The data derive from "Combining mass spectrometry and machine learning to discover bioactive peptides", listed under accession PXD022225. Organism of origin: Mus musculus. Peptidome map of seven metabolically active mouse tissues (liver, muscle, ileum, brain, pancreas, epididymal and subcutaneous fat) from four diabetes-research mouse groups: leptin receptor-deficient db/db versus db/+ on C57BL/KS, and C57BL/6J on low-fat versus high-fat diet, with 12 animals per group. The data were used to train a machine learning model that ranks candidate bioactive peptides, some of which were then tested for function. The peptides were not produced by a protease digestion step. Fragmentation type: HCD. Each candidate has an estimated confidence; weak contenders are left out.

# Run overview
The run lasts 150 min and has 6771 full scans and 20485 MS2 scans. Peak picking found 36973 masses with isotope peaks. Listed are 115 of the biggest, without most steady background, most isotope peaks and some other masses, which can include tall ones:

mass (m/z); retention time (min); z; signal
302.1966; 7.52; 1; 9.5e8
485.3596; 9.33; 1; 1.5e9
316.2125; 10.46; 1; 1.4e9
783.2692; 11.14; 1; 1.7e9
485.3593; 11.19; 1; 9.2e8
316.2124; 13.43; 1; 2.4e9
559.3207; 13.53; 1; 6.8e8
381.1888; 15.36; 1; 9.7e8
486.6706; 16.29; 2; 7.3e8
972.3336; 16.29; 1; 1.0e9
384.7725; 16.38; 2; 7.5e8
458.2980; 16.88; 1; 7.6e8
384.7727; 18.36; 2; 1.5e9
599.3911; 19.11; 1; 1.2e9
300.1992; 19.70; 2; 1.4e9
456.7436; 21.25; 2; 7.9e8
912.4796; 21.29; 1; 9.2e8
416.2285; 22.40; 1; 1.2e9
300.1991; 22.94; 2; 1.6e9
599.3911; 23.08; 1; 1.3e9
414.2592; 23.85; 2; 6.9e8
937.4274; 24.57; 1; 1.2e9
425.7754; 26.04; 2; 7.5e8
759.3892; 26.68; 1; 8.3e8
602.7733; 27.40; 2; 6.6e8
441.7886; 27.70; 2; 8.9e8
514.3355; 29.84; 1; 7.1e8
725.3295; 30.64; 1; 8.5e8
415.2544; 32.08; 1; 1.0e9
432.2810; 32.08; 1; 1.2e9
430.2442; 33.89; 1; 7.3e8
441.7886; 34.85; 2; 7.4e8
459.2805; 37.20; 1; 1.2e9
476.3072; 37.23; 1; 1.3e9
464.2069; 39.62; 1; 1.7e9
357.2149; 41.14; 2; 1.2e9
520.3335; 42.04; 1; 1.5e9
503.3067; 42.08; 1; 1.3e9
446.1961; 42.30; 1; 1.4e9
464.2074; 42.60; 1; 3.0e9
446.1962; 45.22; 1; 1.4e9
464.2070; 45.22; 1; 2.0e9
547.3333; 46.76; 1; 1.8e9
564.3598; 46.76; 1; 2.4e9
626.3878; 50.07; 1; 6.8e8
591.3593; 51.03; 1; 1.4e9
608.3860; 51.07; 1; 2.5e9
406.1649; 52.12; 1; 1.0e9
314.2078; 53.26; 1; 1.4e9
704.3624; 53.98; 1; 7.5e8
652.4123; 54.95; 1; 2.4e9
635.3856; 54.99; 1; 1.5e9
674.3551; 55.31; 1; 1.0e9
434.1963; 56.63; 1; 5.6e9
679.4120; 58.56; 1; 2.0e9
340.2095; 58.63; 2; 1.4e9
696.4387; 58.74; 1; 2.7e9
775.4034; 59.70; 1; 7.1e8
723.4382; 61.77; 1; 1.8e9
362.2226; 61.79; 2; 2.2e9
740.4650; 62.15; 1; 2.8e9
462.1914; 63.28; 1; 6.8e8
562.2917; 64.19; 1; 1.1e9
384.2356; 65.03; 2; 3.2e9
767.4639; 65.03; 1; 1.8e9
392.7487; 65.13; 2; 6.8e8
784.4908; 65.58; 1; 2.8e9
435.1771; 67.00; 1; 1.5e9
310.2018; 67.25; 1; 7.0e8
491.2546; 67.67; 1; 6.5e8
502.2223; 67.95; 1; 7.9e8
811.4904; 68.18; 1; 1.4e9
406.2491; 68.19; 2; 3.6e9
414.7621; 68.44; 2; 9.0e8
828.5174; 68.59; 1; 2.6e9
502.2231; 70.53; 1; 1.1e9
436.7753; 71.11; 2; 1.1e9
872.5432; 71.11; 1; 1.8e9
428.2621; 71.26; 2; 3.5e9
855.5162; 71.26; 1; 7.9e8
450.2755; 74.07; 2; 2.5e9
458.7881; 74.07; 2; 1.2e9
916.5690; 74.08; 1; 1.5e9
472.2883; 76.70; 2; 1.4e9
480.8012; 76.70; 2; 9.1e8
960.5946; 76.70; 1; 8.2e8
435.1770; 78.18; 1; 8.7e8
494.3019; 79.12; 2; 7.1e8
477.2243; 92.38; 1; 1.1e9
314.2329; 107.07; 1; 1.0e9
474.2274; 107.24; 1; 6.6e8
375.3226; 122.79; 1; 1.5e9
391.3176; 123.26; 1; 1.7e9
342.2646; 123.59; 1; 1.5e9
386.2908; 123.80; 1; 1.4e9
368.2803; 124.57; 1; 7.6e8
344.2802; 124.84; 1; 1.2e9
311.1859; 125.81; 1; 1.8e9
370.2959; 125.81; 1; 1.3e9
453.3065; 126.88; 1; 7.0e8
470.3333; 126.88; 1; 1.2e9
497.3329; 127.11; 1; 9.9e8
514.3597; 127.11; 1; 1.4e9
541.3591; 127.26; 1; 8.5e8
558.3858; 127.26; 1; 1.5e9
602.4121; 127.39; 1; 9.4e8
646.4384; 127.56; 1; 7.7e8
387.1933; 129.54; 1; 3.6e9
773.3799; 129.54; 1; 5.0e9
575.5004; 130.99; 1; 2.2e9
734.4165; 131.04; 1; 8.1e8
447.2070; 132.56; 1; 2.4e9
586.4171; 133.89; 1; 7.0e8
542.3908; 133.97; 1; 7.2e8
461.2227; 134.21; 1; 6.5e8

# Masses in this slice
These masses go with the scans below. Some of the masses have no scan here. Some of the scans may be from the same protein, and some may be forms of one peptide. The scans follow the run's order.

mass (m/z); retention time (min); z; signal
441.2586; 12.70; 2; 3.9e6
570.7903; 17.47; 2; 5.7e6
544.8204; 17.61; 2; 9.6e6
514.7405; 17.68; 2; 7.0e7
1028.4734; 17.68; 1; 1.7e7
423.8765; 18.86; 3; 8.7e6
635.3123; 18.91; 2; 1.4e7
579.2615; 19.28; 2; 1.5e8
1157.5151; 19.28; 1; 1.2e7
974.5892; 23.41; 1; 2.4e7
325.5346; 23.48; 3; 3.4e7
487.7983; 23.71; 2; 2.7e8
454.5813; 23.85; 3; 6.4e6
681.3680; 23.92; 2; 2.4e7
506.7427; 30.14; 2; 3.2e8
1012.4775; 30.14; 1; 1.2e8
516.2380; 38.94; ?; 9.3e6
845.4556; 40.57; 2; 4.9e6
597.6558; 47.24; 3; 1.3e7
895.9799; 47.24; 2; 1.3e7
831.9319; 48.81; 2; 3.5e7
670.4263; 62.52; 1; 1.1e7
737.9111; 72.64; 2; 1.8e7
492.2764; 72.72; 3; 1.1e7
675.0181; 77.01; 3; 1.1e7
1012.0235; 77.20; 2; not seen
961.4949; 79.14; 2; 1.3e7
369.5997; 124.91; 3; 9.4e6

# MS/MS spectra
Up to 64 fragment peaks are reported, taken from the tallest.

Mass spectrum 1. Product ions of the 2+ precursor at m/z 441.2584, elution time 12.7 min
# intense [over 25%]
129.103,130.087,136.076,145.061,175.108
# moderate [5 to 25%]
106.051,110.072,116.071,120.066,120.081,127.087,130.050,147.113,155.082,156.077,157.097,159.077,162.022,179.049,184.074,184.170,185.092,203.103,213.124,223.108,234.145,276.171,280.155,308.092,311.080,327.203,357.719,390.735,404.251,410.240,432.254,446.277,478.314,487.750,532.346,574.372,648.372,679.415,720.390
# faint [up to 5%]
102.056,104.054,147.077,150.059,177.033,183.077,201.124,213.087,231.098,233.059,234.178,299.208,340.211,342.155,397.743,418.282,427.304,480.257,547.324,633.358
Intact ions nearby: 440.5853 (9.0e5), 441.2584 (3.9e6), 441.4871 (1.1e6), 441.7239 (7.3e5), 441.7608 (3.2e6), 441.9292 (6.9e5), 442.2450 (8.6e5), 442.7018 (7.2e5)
Peaks accounted for:
  175.108 a2
  120.081 imm. F
  203.103 b2
  679.415 y6
  234.145 y2
  185.092 b2-H2O
  404.251 y4
  446.277 internal FKGI
  106.051 y1
  532.346 y5
  648.372 b6
  390.735 y7++
  432.254 precursor-H2O++
  427.304 internal KGIK
  299.208 internal KGI
  340.211 y6++
Potential peptides:
1) TTFKGIKS (confidence 0.99)
From: Fatty acid-binding protein, liver (Fabp1, P12710)

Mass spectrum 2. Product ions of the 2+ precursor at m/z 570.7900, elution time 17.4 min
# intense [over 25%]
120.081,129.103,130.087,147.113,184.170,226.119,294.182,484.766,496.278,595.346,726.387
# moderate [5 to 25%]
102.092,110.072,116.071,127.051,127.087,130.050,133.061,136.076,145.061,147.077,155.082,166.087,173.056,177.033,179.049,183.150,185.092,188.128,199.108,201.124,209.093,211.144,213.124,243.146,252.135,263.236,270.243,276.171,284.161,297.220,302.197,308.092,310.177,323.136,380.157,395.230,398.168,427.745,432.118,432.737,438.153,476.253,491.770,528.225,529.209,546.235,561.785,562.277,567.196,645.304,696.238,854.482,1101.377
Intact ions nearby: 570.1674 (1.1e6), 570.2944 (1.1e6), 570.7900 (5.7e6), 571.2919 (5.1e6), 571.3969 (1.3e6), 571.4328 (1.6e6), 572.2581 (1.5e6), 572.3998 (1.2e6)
Peaks accounted for:
  129.103 y1-H2O
  726.387 y6
  147.113 y1
  120.081 imm. F
  484.766 y8++
  595.346 y5
  294.182 y2
  130.087 y1-NH3
  496.278 y4
  145.061 a2
  395.230 y3
  243.146 internal NK
  562.277 precursor-NH3++
  854.482 y7
  546.235 b5
  173.056 b2
  476.253 y8-NH3++
  561.785 precursor-H2O++
  645.304 b6
  201.124 internal VT
  528.225 b5-H2O
  276.171 y2-H2O
  529.209 b5-NH3
  427.745 y7++
  398.168 b4-NH3
Potential peptides:
1) GDNKMVTTFK (confidence 0.99)
From: Fatty acid-binding protein, liver (Fabp1, P12710)

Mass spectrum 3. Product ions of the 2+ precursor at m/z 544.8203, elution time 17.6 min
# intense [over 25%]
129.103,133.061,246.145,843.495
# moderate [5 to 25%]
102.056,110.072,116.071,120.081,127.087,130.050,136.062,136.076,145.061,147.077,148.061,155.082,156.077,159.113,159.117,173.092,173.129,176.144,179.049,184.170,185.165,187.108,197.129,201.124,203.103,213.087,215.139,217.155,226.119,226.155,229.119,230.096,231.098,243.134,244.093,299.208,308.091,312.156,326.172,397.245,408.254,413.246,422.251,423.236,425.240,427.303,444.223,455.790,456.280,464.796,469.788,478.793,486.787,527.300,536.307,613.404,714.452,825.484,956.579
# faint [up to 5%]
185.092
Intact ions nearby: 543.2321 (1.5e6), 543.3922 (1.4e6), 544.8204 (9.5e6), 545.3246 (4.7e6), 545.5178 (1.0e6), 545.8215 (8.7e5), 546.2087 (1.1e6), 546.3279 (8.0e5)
Peaks accounted for:
  133.061 y1
  246.145 y2
  843.495 b8
  956.579 b9
  229.119 y2-NH3
  478.793 b9++
  427.303 b4
  422.251 b8++
  299.208 b3
  613.404 b6
  536.307 precursor-NH3++
  413.246 b8-H2O++
  714.452 b7
  102.056 imm. E
  469.788 b9-H2O++
  825.484 b8-H2O
Potential peptides:
1) KGIKSVTELN (confidence 0.99)
From: Fatty acid-binding protein, liver (Fabp1, P12710)

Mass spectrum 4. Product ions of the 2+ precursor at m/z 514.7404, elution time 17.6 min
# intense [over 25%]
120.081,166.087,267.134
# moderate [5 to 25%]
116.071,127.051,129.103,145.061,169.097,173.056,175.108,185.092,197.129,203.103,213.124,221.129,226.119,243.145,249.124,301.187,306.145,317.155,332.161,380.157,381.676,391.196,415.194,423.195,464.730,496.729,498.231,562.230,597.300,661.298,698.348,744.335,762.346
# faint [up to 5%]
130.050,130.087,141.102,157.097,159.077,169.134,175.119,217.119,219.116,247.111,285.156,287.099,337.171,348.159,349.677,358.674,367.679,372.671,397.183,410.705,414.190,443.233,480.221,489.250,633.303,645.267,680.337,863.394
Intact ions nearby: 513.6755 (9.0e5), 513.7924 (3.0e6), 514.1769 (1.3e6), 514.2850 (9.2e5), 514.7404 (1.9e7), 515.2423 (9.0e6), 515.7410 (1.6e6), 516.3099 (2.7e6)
Peaks accounted for:
  166.087 y1
  120.081 imm. F
  267.134 y2
  203.103 internal TT
  185.092 internal TT-H2O
  661.298 b6
  423.195 b8-H2O++
  145.061 a2
  249.124 y2-H2O
  173.056 b2
  175.108 internal TT-CO
  597.300 b6-CH4SO
  562.230 b5
  762.346 b7
  415.194 b4
  381.676 b7++
  698.348 b7-CH4SO
  744.335 b7-H2O
  243.145 internal NK
  498.231 b5-CH4SO
  247.111 internal M(+15.99)V
  397.183 b4-H2O
  489.250 internal NKM(+15.99)V
  633.303 a6
  372.671 b7-H2O++
  219.116 internal M(+15.99)V-CO
  348.159 internal M(+15.99)VT
  863.394 b8
  287.099 b3
Potential peptides:
1) GDNKM(+15.99)VTTF (confidence 0.99)
From: Fatty acid-binding protein, liver (Fabp1, P12710)

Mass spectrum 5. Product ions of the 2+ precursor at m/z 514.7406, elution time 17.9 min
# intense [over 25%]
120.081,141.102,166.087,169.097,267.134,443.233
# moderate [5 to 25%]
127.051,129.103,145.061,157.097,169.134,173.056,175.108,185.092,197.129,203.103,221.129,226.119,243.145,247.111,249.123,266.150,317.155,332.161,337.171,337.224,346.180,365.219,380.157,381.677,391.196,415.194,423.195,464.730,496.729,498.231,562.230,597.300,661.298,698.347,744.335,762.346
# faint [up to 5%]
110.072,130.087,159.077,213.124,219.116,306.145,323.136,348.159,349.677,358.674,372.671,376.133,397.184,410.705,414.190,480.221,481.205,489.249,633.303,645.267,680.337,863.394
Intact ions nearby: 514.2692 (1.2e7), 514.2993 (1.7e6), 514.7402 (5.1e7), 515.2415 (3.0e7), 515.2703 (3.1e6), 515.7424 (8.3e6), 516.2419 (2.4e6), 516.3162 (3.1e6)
Same precursor as scan 4 and at about the same time. The peaks in common include scan 4's b4, b5, b6, b7, b7++, b8, y1 and y2.
Peaks accounted for:
  166.087 y1
  120.081 imm. F
  267.134 y2
  203.103 internal TT
  185.092 internal TT-H2O
  661.298 b6
  423.195 b8-H2O++
  249.123 y2-H2O
  145.061 a2
  173.056 b2
  562.230 b5
  175.108 internal TT-CO
  597.300 b6-CH4SO
  415.194 b4
  698.347 b7-CH4SO
  762.346 b7
  381.677 b7++
  247.111 internal M(+15.99)V
  498.231 b5-CH4SO
  744.335 b7-H2O
  243.145 internal NK
  397.184 b4-H2O
  489.249 internal NKM(+15.99)V
  863.394 b8
  219.116 internal M(+15.99)V-CO
  633.303 a6
  372.671 b7-H2O++
  348.159 internal M(+15.99)VT
Potential peptides:
1) GDNKM(+15.99)VTTF (confidence 0.99)
From: Fatty acid-binding protein, liver (Fabp1, P12710)

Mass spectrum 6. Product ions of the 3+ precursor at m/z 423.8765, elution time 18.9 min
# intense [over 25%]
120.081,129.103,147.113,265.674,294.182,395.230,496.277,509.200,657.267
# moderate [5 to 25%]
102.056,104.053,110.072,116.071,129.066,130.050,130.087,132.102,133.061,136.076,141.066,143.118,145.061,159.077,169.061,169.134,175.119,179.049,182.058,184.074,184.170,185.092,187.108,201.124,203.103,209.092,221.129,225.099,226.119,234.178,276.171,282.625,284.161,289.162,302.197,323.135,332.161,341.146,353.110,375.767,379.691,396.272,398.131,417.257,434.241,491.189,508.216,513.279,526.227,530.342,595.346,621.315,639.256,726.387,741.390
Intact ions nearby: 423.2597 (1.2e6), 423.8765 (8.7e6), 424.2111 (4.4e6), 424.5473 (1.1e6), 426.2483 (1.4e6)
Against scan 2, this peptide measures about 129.04 Da heavier. Recurring here: scan 2's y1, y2, y3, y4, y5 and y6.
Peaks accounted for:
  129.103 y1-H2O
  496.277 y4
  294.182 y2
  120.081 imm. F
  657.267 b6-H2O
  147.113 y1
  395.230 y3
  526.227 b5-H2O
  130.087 y1-NH3
  104.053 imm. M
  595.346 y5
  169.061 b2-H2O
  398.131 b4-H2O
  276.171 y2-H2O
  159.077 a2
  102.056 a1
  726.387 y6
Potential peptides:
1) EGDNKMVTTFK (confidence 0.99)
From: Fatty acid-binding protein, liver (Fabp1, P12710)

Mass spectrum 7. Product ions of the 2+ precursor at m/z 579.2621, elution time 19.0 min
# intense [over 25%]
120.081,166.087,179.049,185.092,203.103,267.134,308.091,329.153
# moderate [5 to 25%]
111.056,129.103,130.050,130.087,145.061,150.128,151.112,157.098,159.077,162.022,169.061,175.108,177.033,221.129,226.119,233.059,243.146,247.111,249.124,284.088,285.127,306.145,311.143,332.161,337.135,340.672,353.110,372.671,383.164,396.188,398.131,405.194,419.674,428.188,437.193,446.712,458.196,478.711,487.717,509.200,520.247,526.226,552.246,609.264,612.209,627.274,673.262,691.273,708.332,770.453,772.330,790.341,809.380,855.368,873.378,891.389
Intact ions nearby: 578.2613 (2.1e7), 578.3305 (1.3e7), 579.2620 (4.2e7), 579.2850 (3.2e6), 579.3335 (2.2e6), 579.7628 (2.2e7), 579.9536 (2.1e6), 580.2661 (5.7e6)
Relative to scan 5, this peptide measures about 129.04 Da heavier. Shared peaks include that scan's y1 and y2. Shifted by that mass: scan 5's b5 to 691.273 (b6 here), b6 to 790.341 (b7 here), b7 to 891.389 (b8 here).
Peaks accounted for:
  166.087 y1
  267.134 y2
  120.081 imm. F
  437.193 b8-H2O++
  673.262 b6-H2O
  772.330 b7-H2O
  249.124 y2-H2O
  526.226 b5-H2O
  790.341 b7
  169.061 b2-H2O
  487.717 b9-H2O++
  873.378 b8-H2O
  337.135 b6-H2O++
  284.088 b3-H2O
  891.389 b8
  398.131 b4-H2O
  627.274 b6-CH4SO
  691.273 b6
  159.077 a2
Potential peptides:
1) EGDNKM(+15.99)VTTF (confidence 0.90)
From: Fatty acid-binding protein, liver (Fabp1, P12710)

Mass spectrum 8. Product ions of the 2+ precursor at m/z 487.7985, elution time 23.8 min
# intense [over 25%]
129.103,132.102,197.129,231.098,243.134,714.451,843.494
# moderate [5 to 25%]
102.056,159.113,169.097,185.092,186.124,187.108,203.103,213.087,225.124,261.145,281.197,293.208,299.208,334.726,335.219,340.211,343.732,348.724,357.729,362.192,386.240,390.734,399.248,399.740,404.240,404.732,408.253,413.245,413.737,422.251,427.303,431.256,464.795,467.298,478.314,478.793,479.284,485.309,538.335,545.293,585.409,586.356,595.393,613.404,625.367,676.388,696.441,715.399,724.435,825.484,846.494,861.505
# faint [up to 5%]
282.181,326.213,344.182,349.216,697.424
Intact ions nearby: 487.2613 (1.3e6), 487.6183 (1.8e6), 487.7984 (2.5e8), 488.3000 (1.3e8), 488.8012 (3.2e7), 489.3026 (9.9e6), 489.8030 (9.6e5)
Compared with scan 3, this peptide measures about 114.04 Da lighter. The peaks in common include scan 3's b3, b4, b6, b7, b8 and b8++. Shifted by that mass: that scan's y2 to 132.102 (y1 here).
Peaks accounted for:
  243.134 y2-H2O
  132.102 y1
  231.098 internal TE
  843.494 b8
  714.451 b7
  422.251 b8++
  846.494 y8
  203.103 internal TE-CO
  479.284 precursor-NH3++
  427.303 b4
  299.208 b3
  613.404 b6
  413.245 b8-H2O++
  348.724 b7-H2O++
  478.793 precursor-H2O++
  159.113 internal SV-CO
  261.145 y2
  696.441 b7-H2O
  213.087 internal TE-H2O
  362.192 y3
  676.388 y6
  357.729 b7++
  413.737 b8-NH3++
  585.409 a6
  386.240 internal GIKS
  187.108 internal SV
  825.484 b8-H2O
  169.097 b2-NH3
  281.197 b3-H2O
  595.393 b6-H2O
  186.124 b2
  102.056 imm. E
  282.181 b3-NH3
  344.182 y3-H2O
  697.424 b7-NH3
  349.216 b7-NH3++
Potential peptides:
1) KGIKSVTEL (confidence 0.99)
From: Fatty acid-binding protein, liver (Fabp1, P12710)

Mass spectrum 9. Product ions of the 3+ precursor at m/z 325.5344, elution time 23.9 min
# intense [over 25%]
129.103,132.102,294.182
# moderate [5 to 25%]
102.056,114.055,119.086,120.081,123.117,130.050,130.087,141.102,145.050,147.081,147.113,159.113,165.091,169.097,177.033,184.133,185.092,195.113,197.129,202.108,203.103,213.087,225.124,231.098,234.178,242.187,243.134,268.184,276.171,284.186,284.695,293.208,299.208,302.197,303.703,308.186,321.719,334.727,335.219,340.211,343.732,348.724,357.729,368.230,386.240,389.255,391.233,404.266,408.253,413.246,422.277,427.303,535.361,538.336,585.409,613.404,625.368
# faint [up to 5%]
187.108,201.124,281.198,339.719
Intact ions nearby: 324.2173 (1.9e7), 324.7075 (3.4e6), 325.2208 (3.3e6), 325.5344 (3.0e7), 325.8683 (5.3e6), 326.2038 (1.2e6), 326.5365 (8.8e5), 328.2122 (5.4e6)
The same neutral mass as scan 8, in a different charge state and at about the same time. Recurring here: that scan's b3, b4, b6, b7++ and y1.
Peaks accounted for:
  132.102 y1
  299.208 b3
  243.134 y2-H2O
  348.724 b7-H2O++
  357.729 b7++
  427.303 b4
  141.102 b3-H2O++
  585.409 a6
  613.404 b6
  169.097 b2-NH3
  102.056 imm. E
  413.246 b8-H2O++
  281.198 b3-H2O
Potential peptides:
1) KGIKSVTEL (confidence 0.99)
From: Fatty acid-binding protein, liver (Fabp1, P12710)

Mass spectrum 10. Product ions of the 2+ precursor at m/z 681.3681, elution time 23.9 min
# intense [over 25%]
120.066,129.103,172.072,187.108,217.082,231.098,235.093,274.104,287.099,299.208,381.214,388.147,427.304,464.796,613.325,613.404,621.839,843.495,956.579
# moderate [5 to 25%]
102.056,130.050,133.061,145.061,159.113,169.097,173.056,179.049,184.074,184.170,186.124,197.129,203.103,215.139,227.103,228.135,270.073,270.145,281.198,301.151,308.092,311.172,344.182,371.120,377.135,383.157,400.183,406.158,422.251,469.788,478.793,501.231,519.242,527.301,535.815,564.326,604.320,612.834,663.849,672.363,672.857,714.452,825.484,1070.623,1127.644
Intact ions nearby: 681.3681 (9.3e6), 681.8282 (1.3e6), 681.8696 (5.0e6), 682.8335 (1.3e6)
Compared with scan 3, the neutral mass is about 273.10 Da heavier. The peaks in common include that scan's b3, b4, b6, b7, b8, b8++, b9 and b9++. Moved by the same mass: scan 3's y1 to 406.158 (y4 here), y2 to 519.242 (y5 here).
Peaks accounted for:
  621.839 b12++
  956.579 b9
  274.104 y3-H2O
  231.098 internal TE
  120.066 y1
  843.495 b8
  172.072 internal NG
  217.082 y2-H2O
  287.099 internal NGD
  427.304 b4
  187.108 internal SV
  613.325 b12-NH3++
  299.208 b3
  613.404 b6
  235.093 y2
  388.147 y4-H2O
  672.857 precursor-NH3++
  535.815 b10++
  1070.623 b10
  672.363 precursor-H2O++
  714.452 b7
  478.793 b9++
  228.135 internal LN
  400.183 internal LNGD
  169.097 b2-NH3
  406.158 y4
  564.326 b11++
  612.834 b12-H2O++
  145.061 internal GD-CO
  527.301 b10-NH3++
  203.103 internal TE-CO
  173.056 internal GD
  102.056 y1-H2O
  422.251 b8++
  186.124 b2
  1127.644 b11
  469.788 b9-H2O++
  281.198 b3-H2O
  501.231 y5-H2O
  159.113 internal SV-CO
  519.242 y5
  344.182 internal TEL
  825.484 b8-H2O
Potential peptides:
1) KGIKSVTELNGDT (confidence 0.99)
From: Fatty acid-binding protein, liver (Fabp1, P12710)

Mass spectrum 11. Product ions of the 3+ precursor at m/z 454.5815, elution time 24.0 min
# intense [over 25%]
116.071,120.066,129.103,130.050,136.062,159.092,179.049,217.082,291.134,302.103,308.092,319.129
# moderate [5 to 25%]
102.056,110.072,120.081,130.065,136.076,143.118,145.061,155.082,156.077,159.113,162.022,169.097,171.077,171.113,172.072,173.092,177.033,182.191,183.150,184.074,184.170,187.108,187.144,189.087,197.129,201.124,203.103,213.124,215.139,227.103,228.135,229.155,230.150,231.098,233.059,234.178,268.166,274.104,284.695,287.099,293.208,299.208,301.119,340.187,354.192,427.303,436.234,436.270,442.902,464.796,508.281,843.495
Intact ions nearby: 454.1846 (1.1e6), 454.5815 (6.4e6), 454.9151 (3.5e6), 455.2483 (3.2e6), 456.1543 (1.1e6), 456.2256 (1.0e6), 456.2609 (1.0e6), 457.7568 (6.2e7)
The same neutral mass as scan 10, in a different charge state and at about the same time. Shared peaks include that scan's b3, b4, b8 and y1.
Peaks accounted for:
  120.066 y1
  217.082 y2-H2O
  102.056 y1-H2O
  274.104 y3-H2O
  299.208 b3
  843.495 b8
  169.097 b2-NH3
  427.303 b4
Potential peptides:
1) KGIKSVTELNGDT (confidence 0.90)
From: Fatty acid-binding protein, liver (Fabp1, P12710)

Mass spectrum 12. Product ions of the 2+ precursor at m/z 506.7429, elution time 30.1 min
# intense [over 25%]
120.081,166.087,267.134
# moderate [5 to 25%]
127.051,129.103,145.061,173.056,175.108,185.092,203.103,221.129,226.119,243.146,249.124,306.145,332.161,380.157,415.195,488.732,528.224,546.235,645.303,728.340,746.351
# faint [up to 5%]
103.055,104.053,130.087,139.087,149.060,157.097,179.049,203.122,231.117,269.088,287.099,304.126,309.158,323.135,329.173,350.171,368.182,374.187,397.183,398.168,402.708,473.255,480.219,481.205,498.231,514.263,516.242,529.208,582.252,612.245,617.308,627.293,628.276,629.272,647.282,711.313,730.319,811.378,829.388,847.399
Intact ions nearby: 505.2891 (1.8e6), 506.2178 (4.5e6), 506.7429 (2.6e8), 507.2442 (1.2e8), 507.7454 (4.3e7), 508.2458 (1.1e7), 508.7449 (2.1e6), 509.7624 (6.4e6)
Against scan 4, the neutral mass is about 16.00 Da lighter. Shared peaks include that scan's b2, b3, b4, y1 and y2. Shifted by that mass: that scan's b5 to 546.235, b6 to 645.303, b7 to 746.351, b8 to 847.399.
Peaks accounted for:
  166.087 y1
  120.081 imm. F
  267.134 y2
  203.103 internal TT
  645.303 b6
  546.235 b5
  175.108 internal TT-CO
  415.195 b4
  249.124 y2-H2O
  528.224 b5-H2O
  173.056 b2
  728.340 b7-H2O
  185.092 internal TT-H2O
  746.351 b7
  243.146 internal NK
  145.061 a2
  473.255 internal NKMV
  847.399 b8
  397.183 b4-H2O
  829.388 b8-H2O
  203.122 internal MV-CO
  628.276 b6-NH3
  287.099 b3
  231.117 internal MV
  398.168 b4-NH3
  368.182 y3
  529.208 b5-NH3
  498.231 precursor-NH3++
  374.187 internal NKM
  627.293 b6-H2O
  350.171 y3-H2O
  617.308 a6
  104.053 imm. M
  269.088 b3-H2O
Potential peptides:
1) GDNKMVTTF (confidence 0.99)
From: Fatty acid-binding protein, liver (Fabp1, P12710)

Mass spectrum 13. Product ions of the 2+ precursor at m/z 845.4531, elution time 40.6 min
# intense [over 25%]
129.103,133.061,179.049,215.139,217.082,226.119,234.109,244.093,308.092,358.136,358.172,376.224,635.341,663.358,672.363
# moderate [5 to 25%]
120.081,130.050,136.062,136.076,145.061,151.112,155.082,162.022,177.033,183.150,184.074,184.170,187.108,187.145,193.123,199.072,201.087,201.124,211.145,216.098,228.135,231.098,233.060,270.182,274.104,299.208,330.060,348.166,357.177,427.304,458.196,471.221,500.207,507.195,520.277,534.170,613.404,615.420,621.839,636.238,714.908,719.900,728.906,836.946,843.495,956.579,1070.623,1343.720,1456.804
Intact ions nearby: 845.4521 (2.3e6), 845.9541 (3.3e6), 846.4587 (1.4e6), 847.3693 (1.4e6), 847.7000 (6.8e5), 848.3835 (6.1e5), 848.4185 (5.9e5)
Relative to scan 11, the neutral mass is about 328.17 Da heavier. Shared peaks include scan 11's b3, b4 and b8.
Peaks accounted for:
  234.109 y2
  663.358 b13-H2O++
  133.061 y1
  672.363 b13++
  217.082 y2-NH3
  621.839 b12++
  956.579 b9
  357.177 internal ELN
  216.098 y2-H2O
  299.208 b3
  427.304 b4
  843.495 b8
  274.104 internal GDT
  836.946 precursor-NH3++
  719.900 b14-H2O++
  1070.623 b10
  1456.804 b14
  613.404 b6
  1343.720 b13
  728.906 b14++
Potential peptides:
1) KGIKSVTELNGDTITN (confidence 0.99)
From: Fatty acid-binding protein, liver (Fabp1, P12710)

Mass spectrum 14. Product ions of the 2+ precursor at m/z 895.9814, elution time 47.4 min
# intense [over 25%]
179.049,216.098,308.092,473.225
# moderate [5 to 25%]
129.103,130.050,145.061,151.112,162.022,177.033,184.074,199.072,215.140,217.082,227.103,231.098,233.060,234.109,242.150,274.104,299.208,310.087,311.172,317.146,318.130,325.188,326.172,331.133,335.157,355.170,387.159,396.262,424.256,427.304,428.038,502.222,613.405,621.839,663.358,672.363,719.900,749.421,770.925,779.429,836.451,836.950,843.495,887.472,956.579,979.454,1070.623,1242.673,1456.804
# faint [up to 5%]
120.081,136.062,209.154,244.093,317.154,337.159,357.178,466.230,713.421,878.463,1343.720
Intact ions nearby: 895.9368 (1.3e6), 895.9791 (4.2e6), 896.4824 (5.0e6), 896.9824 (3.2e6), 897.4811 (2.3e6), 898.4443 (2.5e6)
Against scan 13, the neutral mass is about 101.06 Da heavier. Recurring here: scan 13's b6, b8, b9, b10, b12++, b13, b13++ and b14. Shifted by that mass, divided by the ion's charge: scan 13's b14++ to 779.429 (b15++ here), y2 to 335.157 (y3 here).
Peaks accounted for:
  216.098 y2-H2O
  317.146 y3-H2O
  217.082 y2-NH3
  318.130 y3-NH3
  663.358 b13-H2O++
  335.157 y3
  672.363 b13++
  234.109 y2
  1456.804 b14
  956.579 b9
  427.304 b4
  843.495 b8
  274.104 internal GDT
  836.950 b16++ isotope
  613.405 b6
  621.839 b12++
  887.472 precursor-NH3++
  1070.623 b10
  836.451 b16++
  719.900 b14-H2O++
  299.208 b3
  779.429 b15++
  1242.673 b12
  357.178 internal ELN
  1343.720 b13
Potential peptides:
1) KGIKSVTELNGDTITNT (confidence 0.99)
From: Fatty acid-binding protein, liver (Fabp1, P12710)

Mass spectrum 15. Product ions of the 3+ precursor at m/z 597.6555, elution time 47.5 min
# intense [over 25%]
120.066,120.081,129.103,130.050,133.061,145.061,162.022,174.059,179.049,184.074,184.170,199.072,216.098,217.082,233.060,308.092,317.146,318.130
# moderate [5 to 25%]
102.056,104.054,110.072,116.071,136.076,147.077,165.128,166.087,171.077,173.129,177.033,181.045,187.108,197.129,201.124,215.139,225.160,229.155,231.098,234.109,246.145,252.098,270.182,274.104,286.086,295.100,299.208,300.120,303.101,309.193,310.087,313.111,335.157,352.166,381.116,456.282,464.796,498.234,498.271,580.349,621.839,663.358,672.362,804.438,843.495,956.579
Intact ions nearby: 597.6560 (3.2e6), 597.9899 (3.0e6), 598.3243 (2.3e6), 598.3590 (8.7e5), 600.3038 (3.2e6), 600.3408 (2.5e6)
The same neutral mass as scan 14, at another charge and at about the same time. Recurring here: scan 14's b3, b8, b9, b12++, b13++, y2 and y3.
Peaks accounted for:
  216.098 y2-H2O
  217.082 y2-NH3
  317.146 y3-H2O
  318.130 y3-NH3
  120.066 y1
  234.109 y2
  621.839 b12++
  102.056 y1-H2O
  672.362 b13++
  663.358 b13-H2O++
  274.104 internal GDT
  843.495 b8
  956.579 b9
  335.157 y3
  299.208 b3
Potential peptides:
1) KGIKSVTELNGDTITNT (confidence 0.99)
From: Fatty acid-binding protein, liver (Fabp1, P12710)

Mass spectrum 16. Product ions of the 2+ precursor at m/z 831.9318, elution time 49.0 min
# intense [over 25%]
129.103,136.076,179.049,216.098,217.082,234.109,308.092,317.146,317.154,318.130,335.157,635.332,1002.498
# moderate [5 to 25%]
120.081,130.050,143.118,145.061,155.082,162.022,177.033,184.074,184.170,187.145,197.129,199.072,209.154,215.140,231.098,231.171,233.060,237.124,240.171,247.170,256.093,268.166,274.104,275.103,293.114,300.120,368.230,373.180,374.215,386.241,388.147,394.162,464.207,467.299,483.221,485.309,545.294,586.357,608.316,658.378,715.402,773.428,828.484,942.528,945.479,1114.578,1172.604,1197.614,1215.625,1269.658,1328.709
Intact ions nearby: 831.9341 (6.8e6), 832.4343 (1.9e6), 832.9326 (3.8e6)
Against scan 15, this peptide measures about 128.10 Da lighter. The peaks in common include scan 15's y2 and y3. Moved by the same mass, divided by the ion's charge: that scan's b8 to 715.402 (b7 here), b9 to 828.484 (b8 here), b13++ to 608.316 (b12++ here).
Peaks accounted for:
  216.098 y2-H2O
  217.082 y2-NH3
  317.146 y3-H2O
  318.130 y3-NH3
  234.109 y2
  335.157 y3
  1328.709 b13
  274.104 internal GDT
  828.484 b8
  485.309 b5
  143.118 a2
  1215.625 b12
  715.402 b7
  942.528 b9
  467.299 b5-H2O
  1114.578 b11
  256.093 internal GDT-H2O
  586.357 b6
  608.316 b12++
  368.230 b4-H2O
  386.241 b4
  388.147 internal NGDT
  1197.614 b12-H2O
Potential peptides:
1) GIKSVTELNGDTITNT (confidence 0.99)
From: Fatty acid-binding protein, liver (Fabp1, P12710)

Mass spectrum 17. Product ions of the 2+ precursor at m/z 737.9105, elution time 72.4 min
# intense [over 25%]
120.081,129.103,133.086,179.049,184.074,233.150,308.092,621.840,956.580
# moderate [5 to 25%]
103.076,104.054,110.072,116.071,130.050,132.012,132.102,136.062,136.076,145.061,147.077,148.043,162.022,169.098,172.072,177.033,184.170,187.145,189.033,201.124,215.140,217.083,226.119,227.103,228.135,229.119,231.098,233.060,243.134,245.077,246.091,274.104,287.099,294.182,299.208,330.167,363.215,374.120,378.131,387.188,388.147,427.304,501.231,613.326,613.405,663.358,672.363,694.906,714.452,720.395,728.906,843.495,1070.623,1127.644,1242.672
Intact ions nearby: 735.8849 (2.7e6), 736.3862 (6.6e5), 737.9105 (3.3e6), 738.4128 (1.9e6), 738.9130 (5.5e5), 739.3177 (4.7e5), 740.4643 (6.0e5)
Against scan 11, this peptide measures about 113.08 Da heavier. Shared peaks include scan 11's b3, b4 and b8. Shifted by that mass: scan 11's y1 to 233.150 (y2 here).
Peaks accounted for:
  233.150 y2
  621.840 b12++
  956.580 b9
  427.304 b4
  215.140 y2-H2O
  728.906 precursor-H2O++
  1070.623 b10
  274.104 internal GDT
  843.495 b8
  1242.672 b12
  132.102 y1
  672.363 b13++
  613.405 b6
  299.208 b3
  387.188 y4-H2O
  613.326 b12-NH3++
  388.147 internal NGDT
  663.358 b13-H2O++
  287.099 internal NGD
  501.231 y5-H2O
  714.452 b7
  330.167 y3-H2O
  169.098 b2-NH3
  1127.644 b11
Potential peptides:
1) KGIKSVTELNGDTI (confidence 0.99)
From: Fatty acid-binding protein, liver (Fabp1, P12710)

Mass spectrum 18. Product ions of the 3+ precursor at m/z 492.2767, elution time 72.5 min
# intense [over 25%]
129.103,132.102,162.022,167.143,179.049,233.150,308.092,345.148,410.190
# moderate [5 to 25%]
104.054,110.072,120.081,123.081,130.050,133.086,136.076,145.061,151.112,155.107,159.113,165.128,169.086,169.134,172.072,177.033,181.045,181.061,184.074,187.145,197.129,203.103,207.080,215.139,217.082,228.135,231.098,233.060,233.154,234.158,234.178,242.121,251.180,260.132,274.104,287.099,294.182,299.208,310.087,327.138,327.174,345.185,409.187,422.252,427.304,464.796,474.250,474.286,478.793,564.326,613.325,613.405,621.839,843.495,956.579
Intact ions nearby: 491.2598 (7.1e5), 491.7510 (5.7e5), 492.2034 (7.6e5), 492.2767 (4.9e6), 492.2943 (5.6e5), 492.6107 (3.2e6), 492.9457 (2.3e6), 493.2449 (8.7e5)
Same neutral mass as scan 17, at another charge and at about the same time. Recurring here: scan 17's b3, b4, b6, b8, b9, b12++, y1 and y2.
Peaks accounted for:
  132.102 y1
  233.150 y2
  621.839 b12++
  215.139 y2-H2O
  843.495 b8
  299.208 b3
  956.579 b9
  427.304 b4
  287.099 internal NGD
  274.104 internal GDT
  478.793 b9++
  422.252 b8++
  613.405 b6
  564.326 b11++
  613.325 b12-NH3++
Potential peptides:
1) KGIKSVTELNGDTI (confidence 0.99)
From: Fatty acid-binding protein, liver (Fabp1, P12710)

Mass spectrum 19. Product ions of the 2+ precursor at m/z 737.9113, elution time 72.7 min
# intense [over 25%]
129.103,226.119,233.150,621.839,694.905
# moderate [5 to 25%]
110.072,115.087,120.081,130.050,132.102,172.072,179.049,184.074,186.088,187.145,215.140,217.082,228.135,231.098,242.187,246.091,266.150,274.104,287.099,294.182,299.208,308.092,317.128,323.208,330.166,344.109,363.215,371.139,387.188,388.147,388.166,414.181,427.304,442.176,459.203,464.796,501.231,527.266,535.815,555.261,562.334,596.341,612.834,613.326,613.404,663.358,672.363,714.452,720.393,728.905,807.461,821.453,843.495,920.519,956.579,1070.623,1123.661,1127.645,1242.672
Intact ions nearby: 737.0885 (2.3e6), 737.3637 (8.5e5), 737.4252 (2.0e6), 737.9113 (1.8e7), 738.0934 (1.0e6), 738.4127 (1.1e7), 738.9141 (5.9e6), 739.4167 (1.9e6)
The same neutral mass as scan 18, in a different charge state and at about the same time. Shared peaks include that scan's b3, b4, b6, b8, b9, b12++, y1 and y2.
Peaks accounted for:
  233.150 y2
  621.839 b12++
  956.579 b9
  215.140 y2-H2O
  427.304 b4
  843.495 b8
  728.905 precursor-H2O++
  672.363 b13++
  299.208 b3
  274.104 internal GDT
  1242.672 b12
  1070.623 b10
  387.188 y4-H2O
  613.404 b6
  132.102 y1
  663.358 b13-H2O++
  287.099 internal NGD
  388.147 internal NGDT
  613.326 b12-NH3++
  501.231 y5-H2O
  330.166 y3-H2O
  714.452 b7
  1127.645 b11
  535.815 b10++
  612.834 b12-H2O++
Potential peptides:
1) KGIKSVTELNGDTI (confidence 0.99)
From: Fatty acid-binding protein, liver (Fabp1, P12710)

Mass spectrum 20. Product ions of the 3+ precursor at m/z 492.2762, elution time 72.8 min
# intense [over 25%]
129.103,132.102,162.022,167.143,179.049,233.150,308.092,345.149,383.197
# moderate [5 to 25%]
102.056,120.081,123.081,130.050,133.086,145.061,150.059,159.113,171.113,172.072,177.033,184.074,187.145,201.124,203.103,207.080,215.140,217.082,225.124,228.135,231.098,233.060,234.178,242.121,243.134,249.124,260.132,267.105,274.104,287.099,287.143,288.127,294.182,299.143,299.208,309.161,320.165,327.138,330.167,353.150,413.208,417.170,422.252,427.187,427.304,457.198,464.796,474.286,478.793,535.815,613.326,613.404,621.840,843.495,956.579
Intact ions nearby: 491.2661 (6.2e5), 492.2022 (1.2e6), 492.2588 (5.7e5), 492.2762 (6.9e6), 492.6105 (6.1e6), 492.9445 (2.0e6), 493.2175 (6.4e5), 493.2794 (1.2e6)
Same neutral mass as scan 17, in a different charge state and at about the same time. Recurring here: that scan's b3, b4, b6, b8, b9, b12++, y1 and y2.
Peaks accounted for:
  132.102 y1
  233.150 y2
  215.140 y2-H2O
  621.840 b12++
  843.495 b8
  299.208 b3
  956.579 b9
  427.304 b4
  287.099 internal NGD
  478.793 b9++
  274.104 internal GDT
  422.252 b8++
  613.326 b12-NH3++
  535.815 b10++
  102.056 imm. E
  330.167 y3-H2O
  613.404 b6
Potential peptides:
1) KGIKSVTELNGDTI (confidence 0.99)
From: Fatty acid-binding protein, liver (Fabp1, P12710)

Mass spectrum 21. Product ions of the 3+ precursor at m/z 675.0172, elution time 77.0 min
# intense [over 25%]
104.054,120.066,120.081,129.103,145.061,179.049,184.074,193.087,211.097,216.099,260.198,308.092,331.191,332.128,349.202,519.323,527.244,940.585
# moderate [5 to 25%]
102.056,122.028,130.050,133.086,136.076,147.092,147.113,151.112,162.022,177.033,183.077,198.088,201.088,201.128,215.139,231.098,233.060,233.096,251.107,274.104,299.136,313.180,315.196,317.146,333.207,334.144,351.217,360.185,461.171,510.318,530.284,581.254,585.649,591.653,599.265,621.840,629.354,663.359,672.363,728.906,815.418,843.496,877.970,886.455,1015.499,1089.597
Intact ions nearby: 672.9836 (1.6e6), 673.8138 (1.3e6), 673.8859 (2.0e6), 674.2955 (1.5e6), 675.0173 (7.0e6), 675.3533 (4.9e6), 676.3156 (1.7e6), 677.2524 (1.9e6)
Compared with scan 14, the neutral mass is about 232.08 Da heavier. Shared peaks include scan 14's b8, b12++ and b13++.
Peaks accounted for:
  104.054 imm. M
  120.066 y1
  251.107 y2
  672.363 b13++
  233.096 y2-H2O
  663.359 b13-H2O++
  877.970 b17-H2O++
  728.906 b14++
  843.496 b8
  621.840 b12++
  334.144 y3-H2O
  102.056 y1-H2O
Potential peptides:
1) KGIKSVTELNGDTITNTMT (confidence 0.90)
From: Fatty acid-binding protein, liver (Fabp1, P12710)

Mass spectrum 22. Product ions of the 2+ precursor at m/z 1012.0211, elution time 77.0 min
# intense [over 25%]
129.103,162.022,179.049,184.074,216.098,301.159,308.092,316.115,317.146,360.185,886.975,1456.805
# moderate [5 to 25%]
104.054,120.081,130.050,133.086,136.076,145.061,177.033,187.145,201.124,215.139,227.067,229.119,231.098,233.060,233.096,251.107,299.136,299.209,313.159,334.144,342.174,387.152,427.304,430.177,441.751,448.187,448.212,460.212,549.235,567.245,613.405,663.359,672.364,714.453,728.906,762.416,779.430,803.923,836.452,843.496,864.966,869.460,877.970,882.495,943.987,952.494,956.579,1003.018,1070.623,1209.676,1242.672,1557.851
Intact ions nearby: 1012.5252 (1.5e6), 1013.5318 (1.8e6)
Same neutral mass as scan 21, at another charge and at about the same time. Recurring here: that scan's b8, b13++, b14++ and y2.
Peaks accounted for:
  317.146 internal TNT
  1456.805 b14
  886.975 b17++
  877.970 b17-H2O++
  952.494 b18++
  956.579 b9
  233.096 y2-H2O
  334.144 y3-H2O
  836.452 b16++
  299.136 internal TNT-H2O
  1070.623 b10
  427.304 b4
  448.187 y4-H2O
  1242.672 b12
  1003.018 precursor-H2O++
  251.107 y2
  843.496 b8
  613.405 b6
  943.987 b18-NH3++
  549.235 y5-H2O
  672.364 b13++
  779.430 b15++
  299.209 b3
  663.359 b13-H2O++
  1557.851 b15
  728.906 b14++
  104.054 imm. M
  567.245 y5
  714.453 b7
Potential peptides:
1) KGIKSVTELNGDTITNTMT (confidence 0.99)
From: Fatty acid-binding protein, liver (Fabp1, P12710)

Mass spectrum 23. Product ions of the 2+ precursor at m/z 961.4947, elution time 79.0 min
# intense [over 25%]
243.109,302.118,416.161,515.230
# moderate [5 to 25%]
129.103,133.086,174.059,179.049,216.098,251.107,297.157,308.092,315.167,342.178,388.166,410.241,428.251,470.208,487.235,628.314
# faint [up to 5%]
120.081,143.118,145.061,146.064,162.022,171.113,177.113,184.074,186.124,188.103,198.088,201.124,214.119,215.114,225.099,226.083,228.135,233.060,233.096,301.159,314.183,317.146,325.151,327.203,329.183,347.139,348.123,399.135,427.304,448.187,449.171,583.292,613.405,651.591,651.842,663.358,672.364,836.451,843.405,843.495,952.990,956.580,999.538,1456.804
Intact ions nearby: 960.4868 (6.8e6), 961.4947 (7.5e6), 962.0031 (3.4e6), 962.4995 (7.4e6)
Relative to scan 22, the neutral mass is about 101.05 Da lighter. Shared peaks include scan 22's b4, b6, b8, b9, b13++, b14 and b16++.
Peaks accounted for:
  251.107 y2
  448.187 y4-H2O
  1456.804 b14
  952.990 precursor-NH3++
  186.124 b2
  427.304 b4
  956.580 b9
  347.139 y3-H2O
  613.405 b6
  663.358 b13-H2O++
  672.364 b13++
  836.451 b16++
  233.096 y2-H2O
  843.495 b8
  348.123 y3-NH3
  449.171 y4-NH3
Potential peptides:
1) KGIKSVTELNGDTITNTM (confidence 0.90)
From: Fatty acid-binding protein, liver (Fabp1, P12710)

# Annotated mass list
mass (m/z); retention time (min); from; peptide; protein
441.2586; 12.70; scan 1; TTFKGIKS; Fabp1
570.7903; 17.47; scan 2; GDNKMVTTFK; Fabp1
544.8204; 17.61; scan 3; KGIKSVTELN; Fabp1
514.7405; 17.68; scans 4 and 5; GDNKM(+15.99)VTTF; Fabp1
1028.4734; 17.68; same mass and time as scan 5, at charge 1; GDNKM(+15.99)VTTF; Fabp1
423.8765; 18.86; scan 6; EGDNKMVTTFK; Fabp1
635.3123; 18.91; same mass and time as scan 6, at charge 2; EGDNKMVTTFK; Fabp1
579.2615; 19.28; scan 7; EGDNKM(+15.99)VTTF; Fabp1
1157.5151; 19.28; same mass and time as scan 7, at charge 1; EGDNKM(+15.99)VTTF; Fabp1
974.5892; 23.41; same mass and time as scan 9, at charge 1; KGIKSVTEL; Fabp1
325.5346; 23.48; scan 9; KGIKSVTEL; Fabp1
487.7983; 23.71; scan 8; KGIKSVTEL; Fabp1
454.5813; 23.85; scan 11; KGIKSVTELNGDT; Fabp1
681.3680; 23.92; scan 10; KGIKSVTELNGDT; Fabp1
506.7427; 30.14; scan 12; GDNKMVTTF; Fabp1
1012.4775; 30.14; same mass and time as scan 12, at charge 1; GDNKMVTTF; Fabp1
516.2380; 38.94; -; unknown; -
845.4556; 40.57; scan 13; KGIKSVTELNGDTITN; Fabp1
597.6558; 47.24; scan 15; KGIKSVTELNGDTITNT; Fabp1
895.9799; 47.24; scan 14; KGIKSVTELNGDTITNT; Fabp1
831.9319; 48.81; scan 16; GIKSVTELNGDTITNT; Fabp1
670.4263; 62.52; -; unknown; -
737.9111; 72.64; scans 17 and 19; KGIKSVTELNGDTI; Fabp1
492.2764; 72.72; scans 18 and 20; KGIKSVTELNGDTI; Fabp1
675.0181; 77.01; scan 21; KGIKSVTELNGDTITNTMT; Fabp1
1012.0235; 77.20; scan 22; KGIKSVTELNGDTITNTMT; Fabp1
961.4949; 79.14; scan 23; KGIKSVTELNGDTITNTM; Fabp1
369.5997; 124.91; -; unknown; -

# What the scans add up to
- Scans 1, 2, 3, 4, 5, 6, 7, 8, 9, 10, 11, 12, 13, 14, 15, 16, 17, 18, 19, 20, 21, 22 and 23: 14 peptides of Fatty acid-binding protein, liver (Fabp1, P12710). These scans cover residues 86-114 of its 127 residues.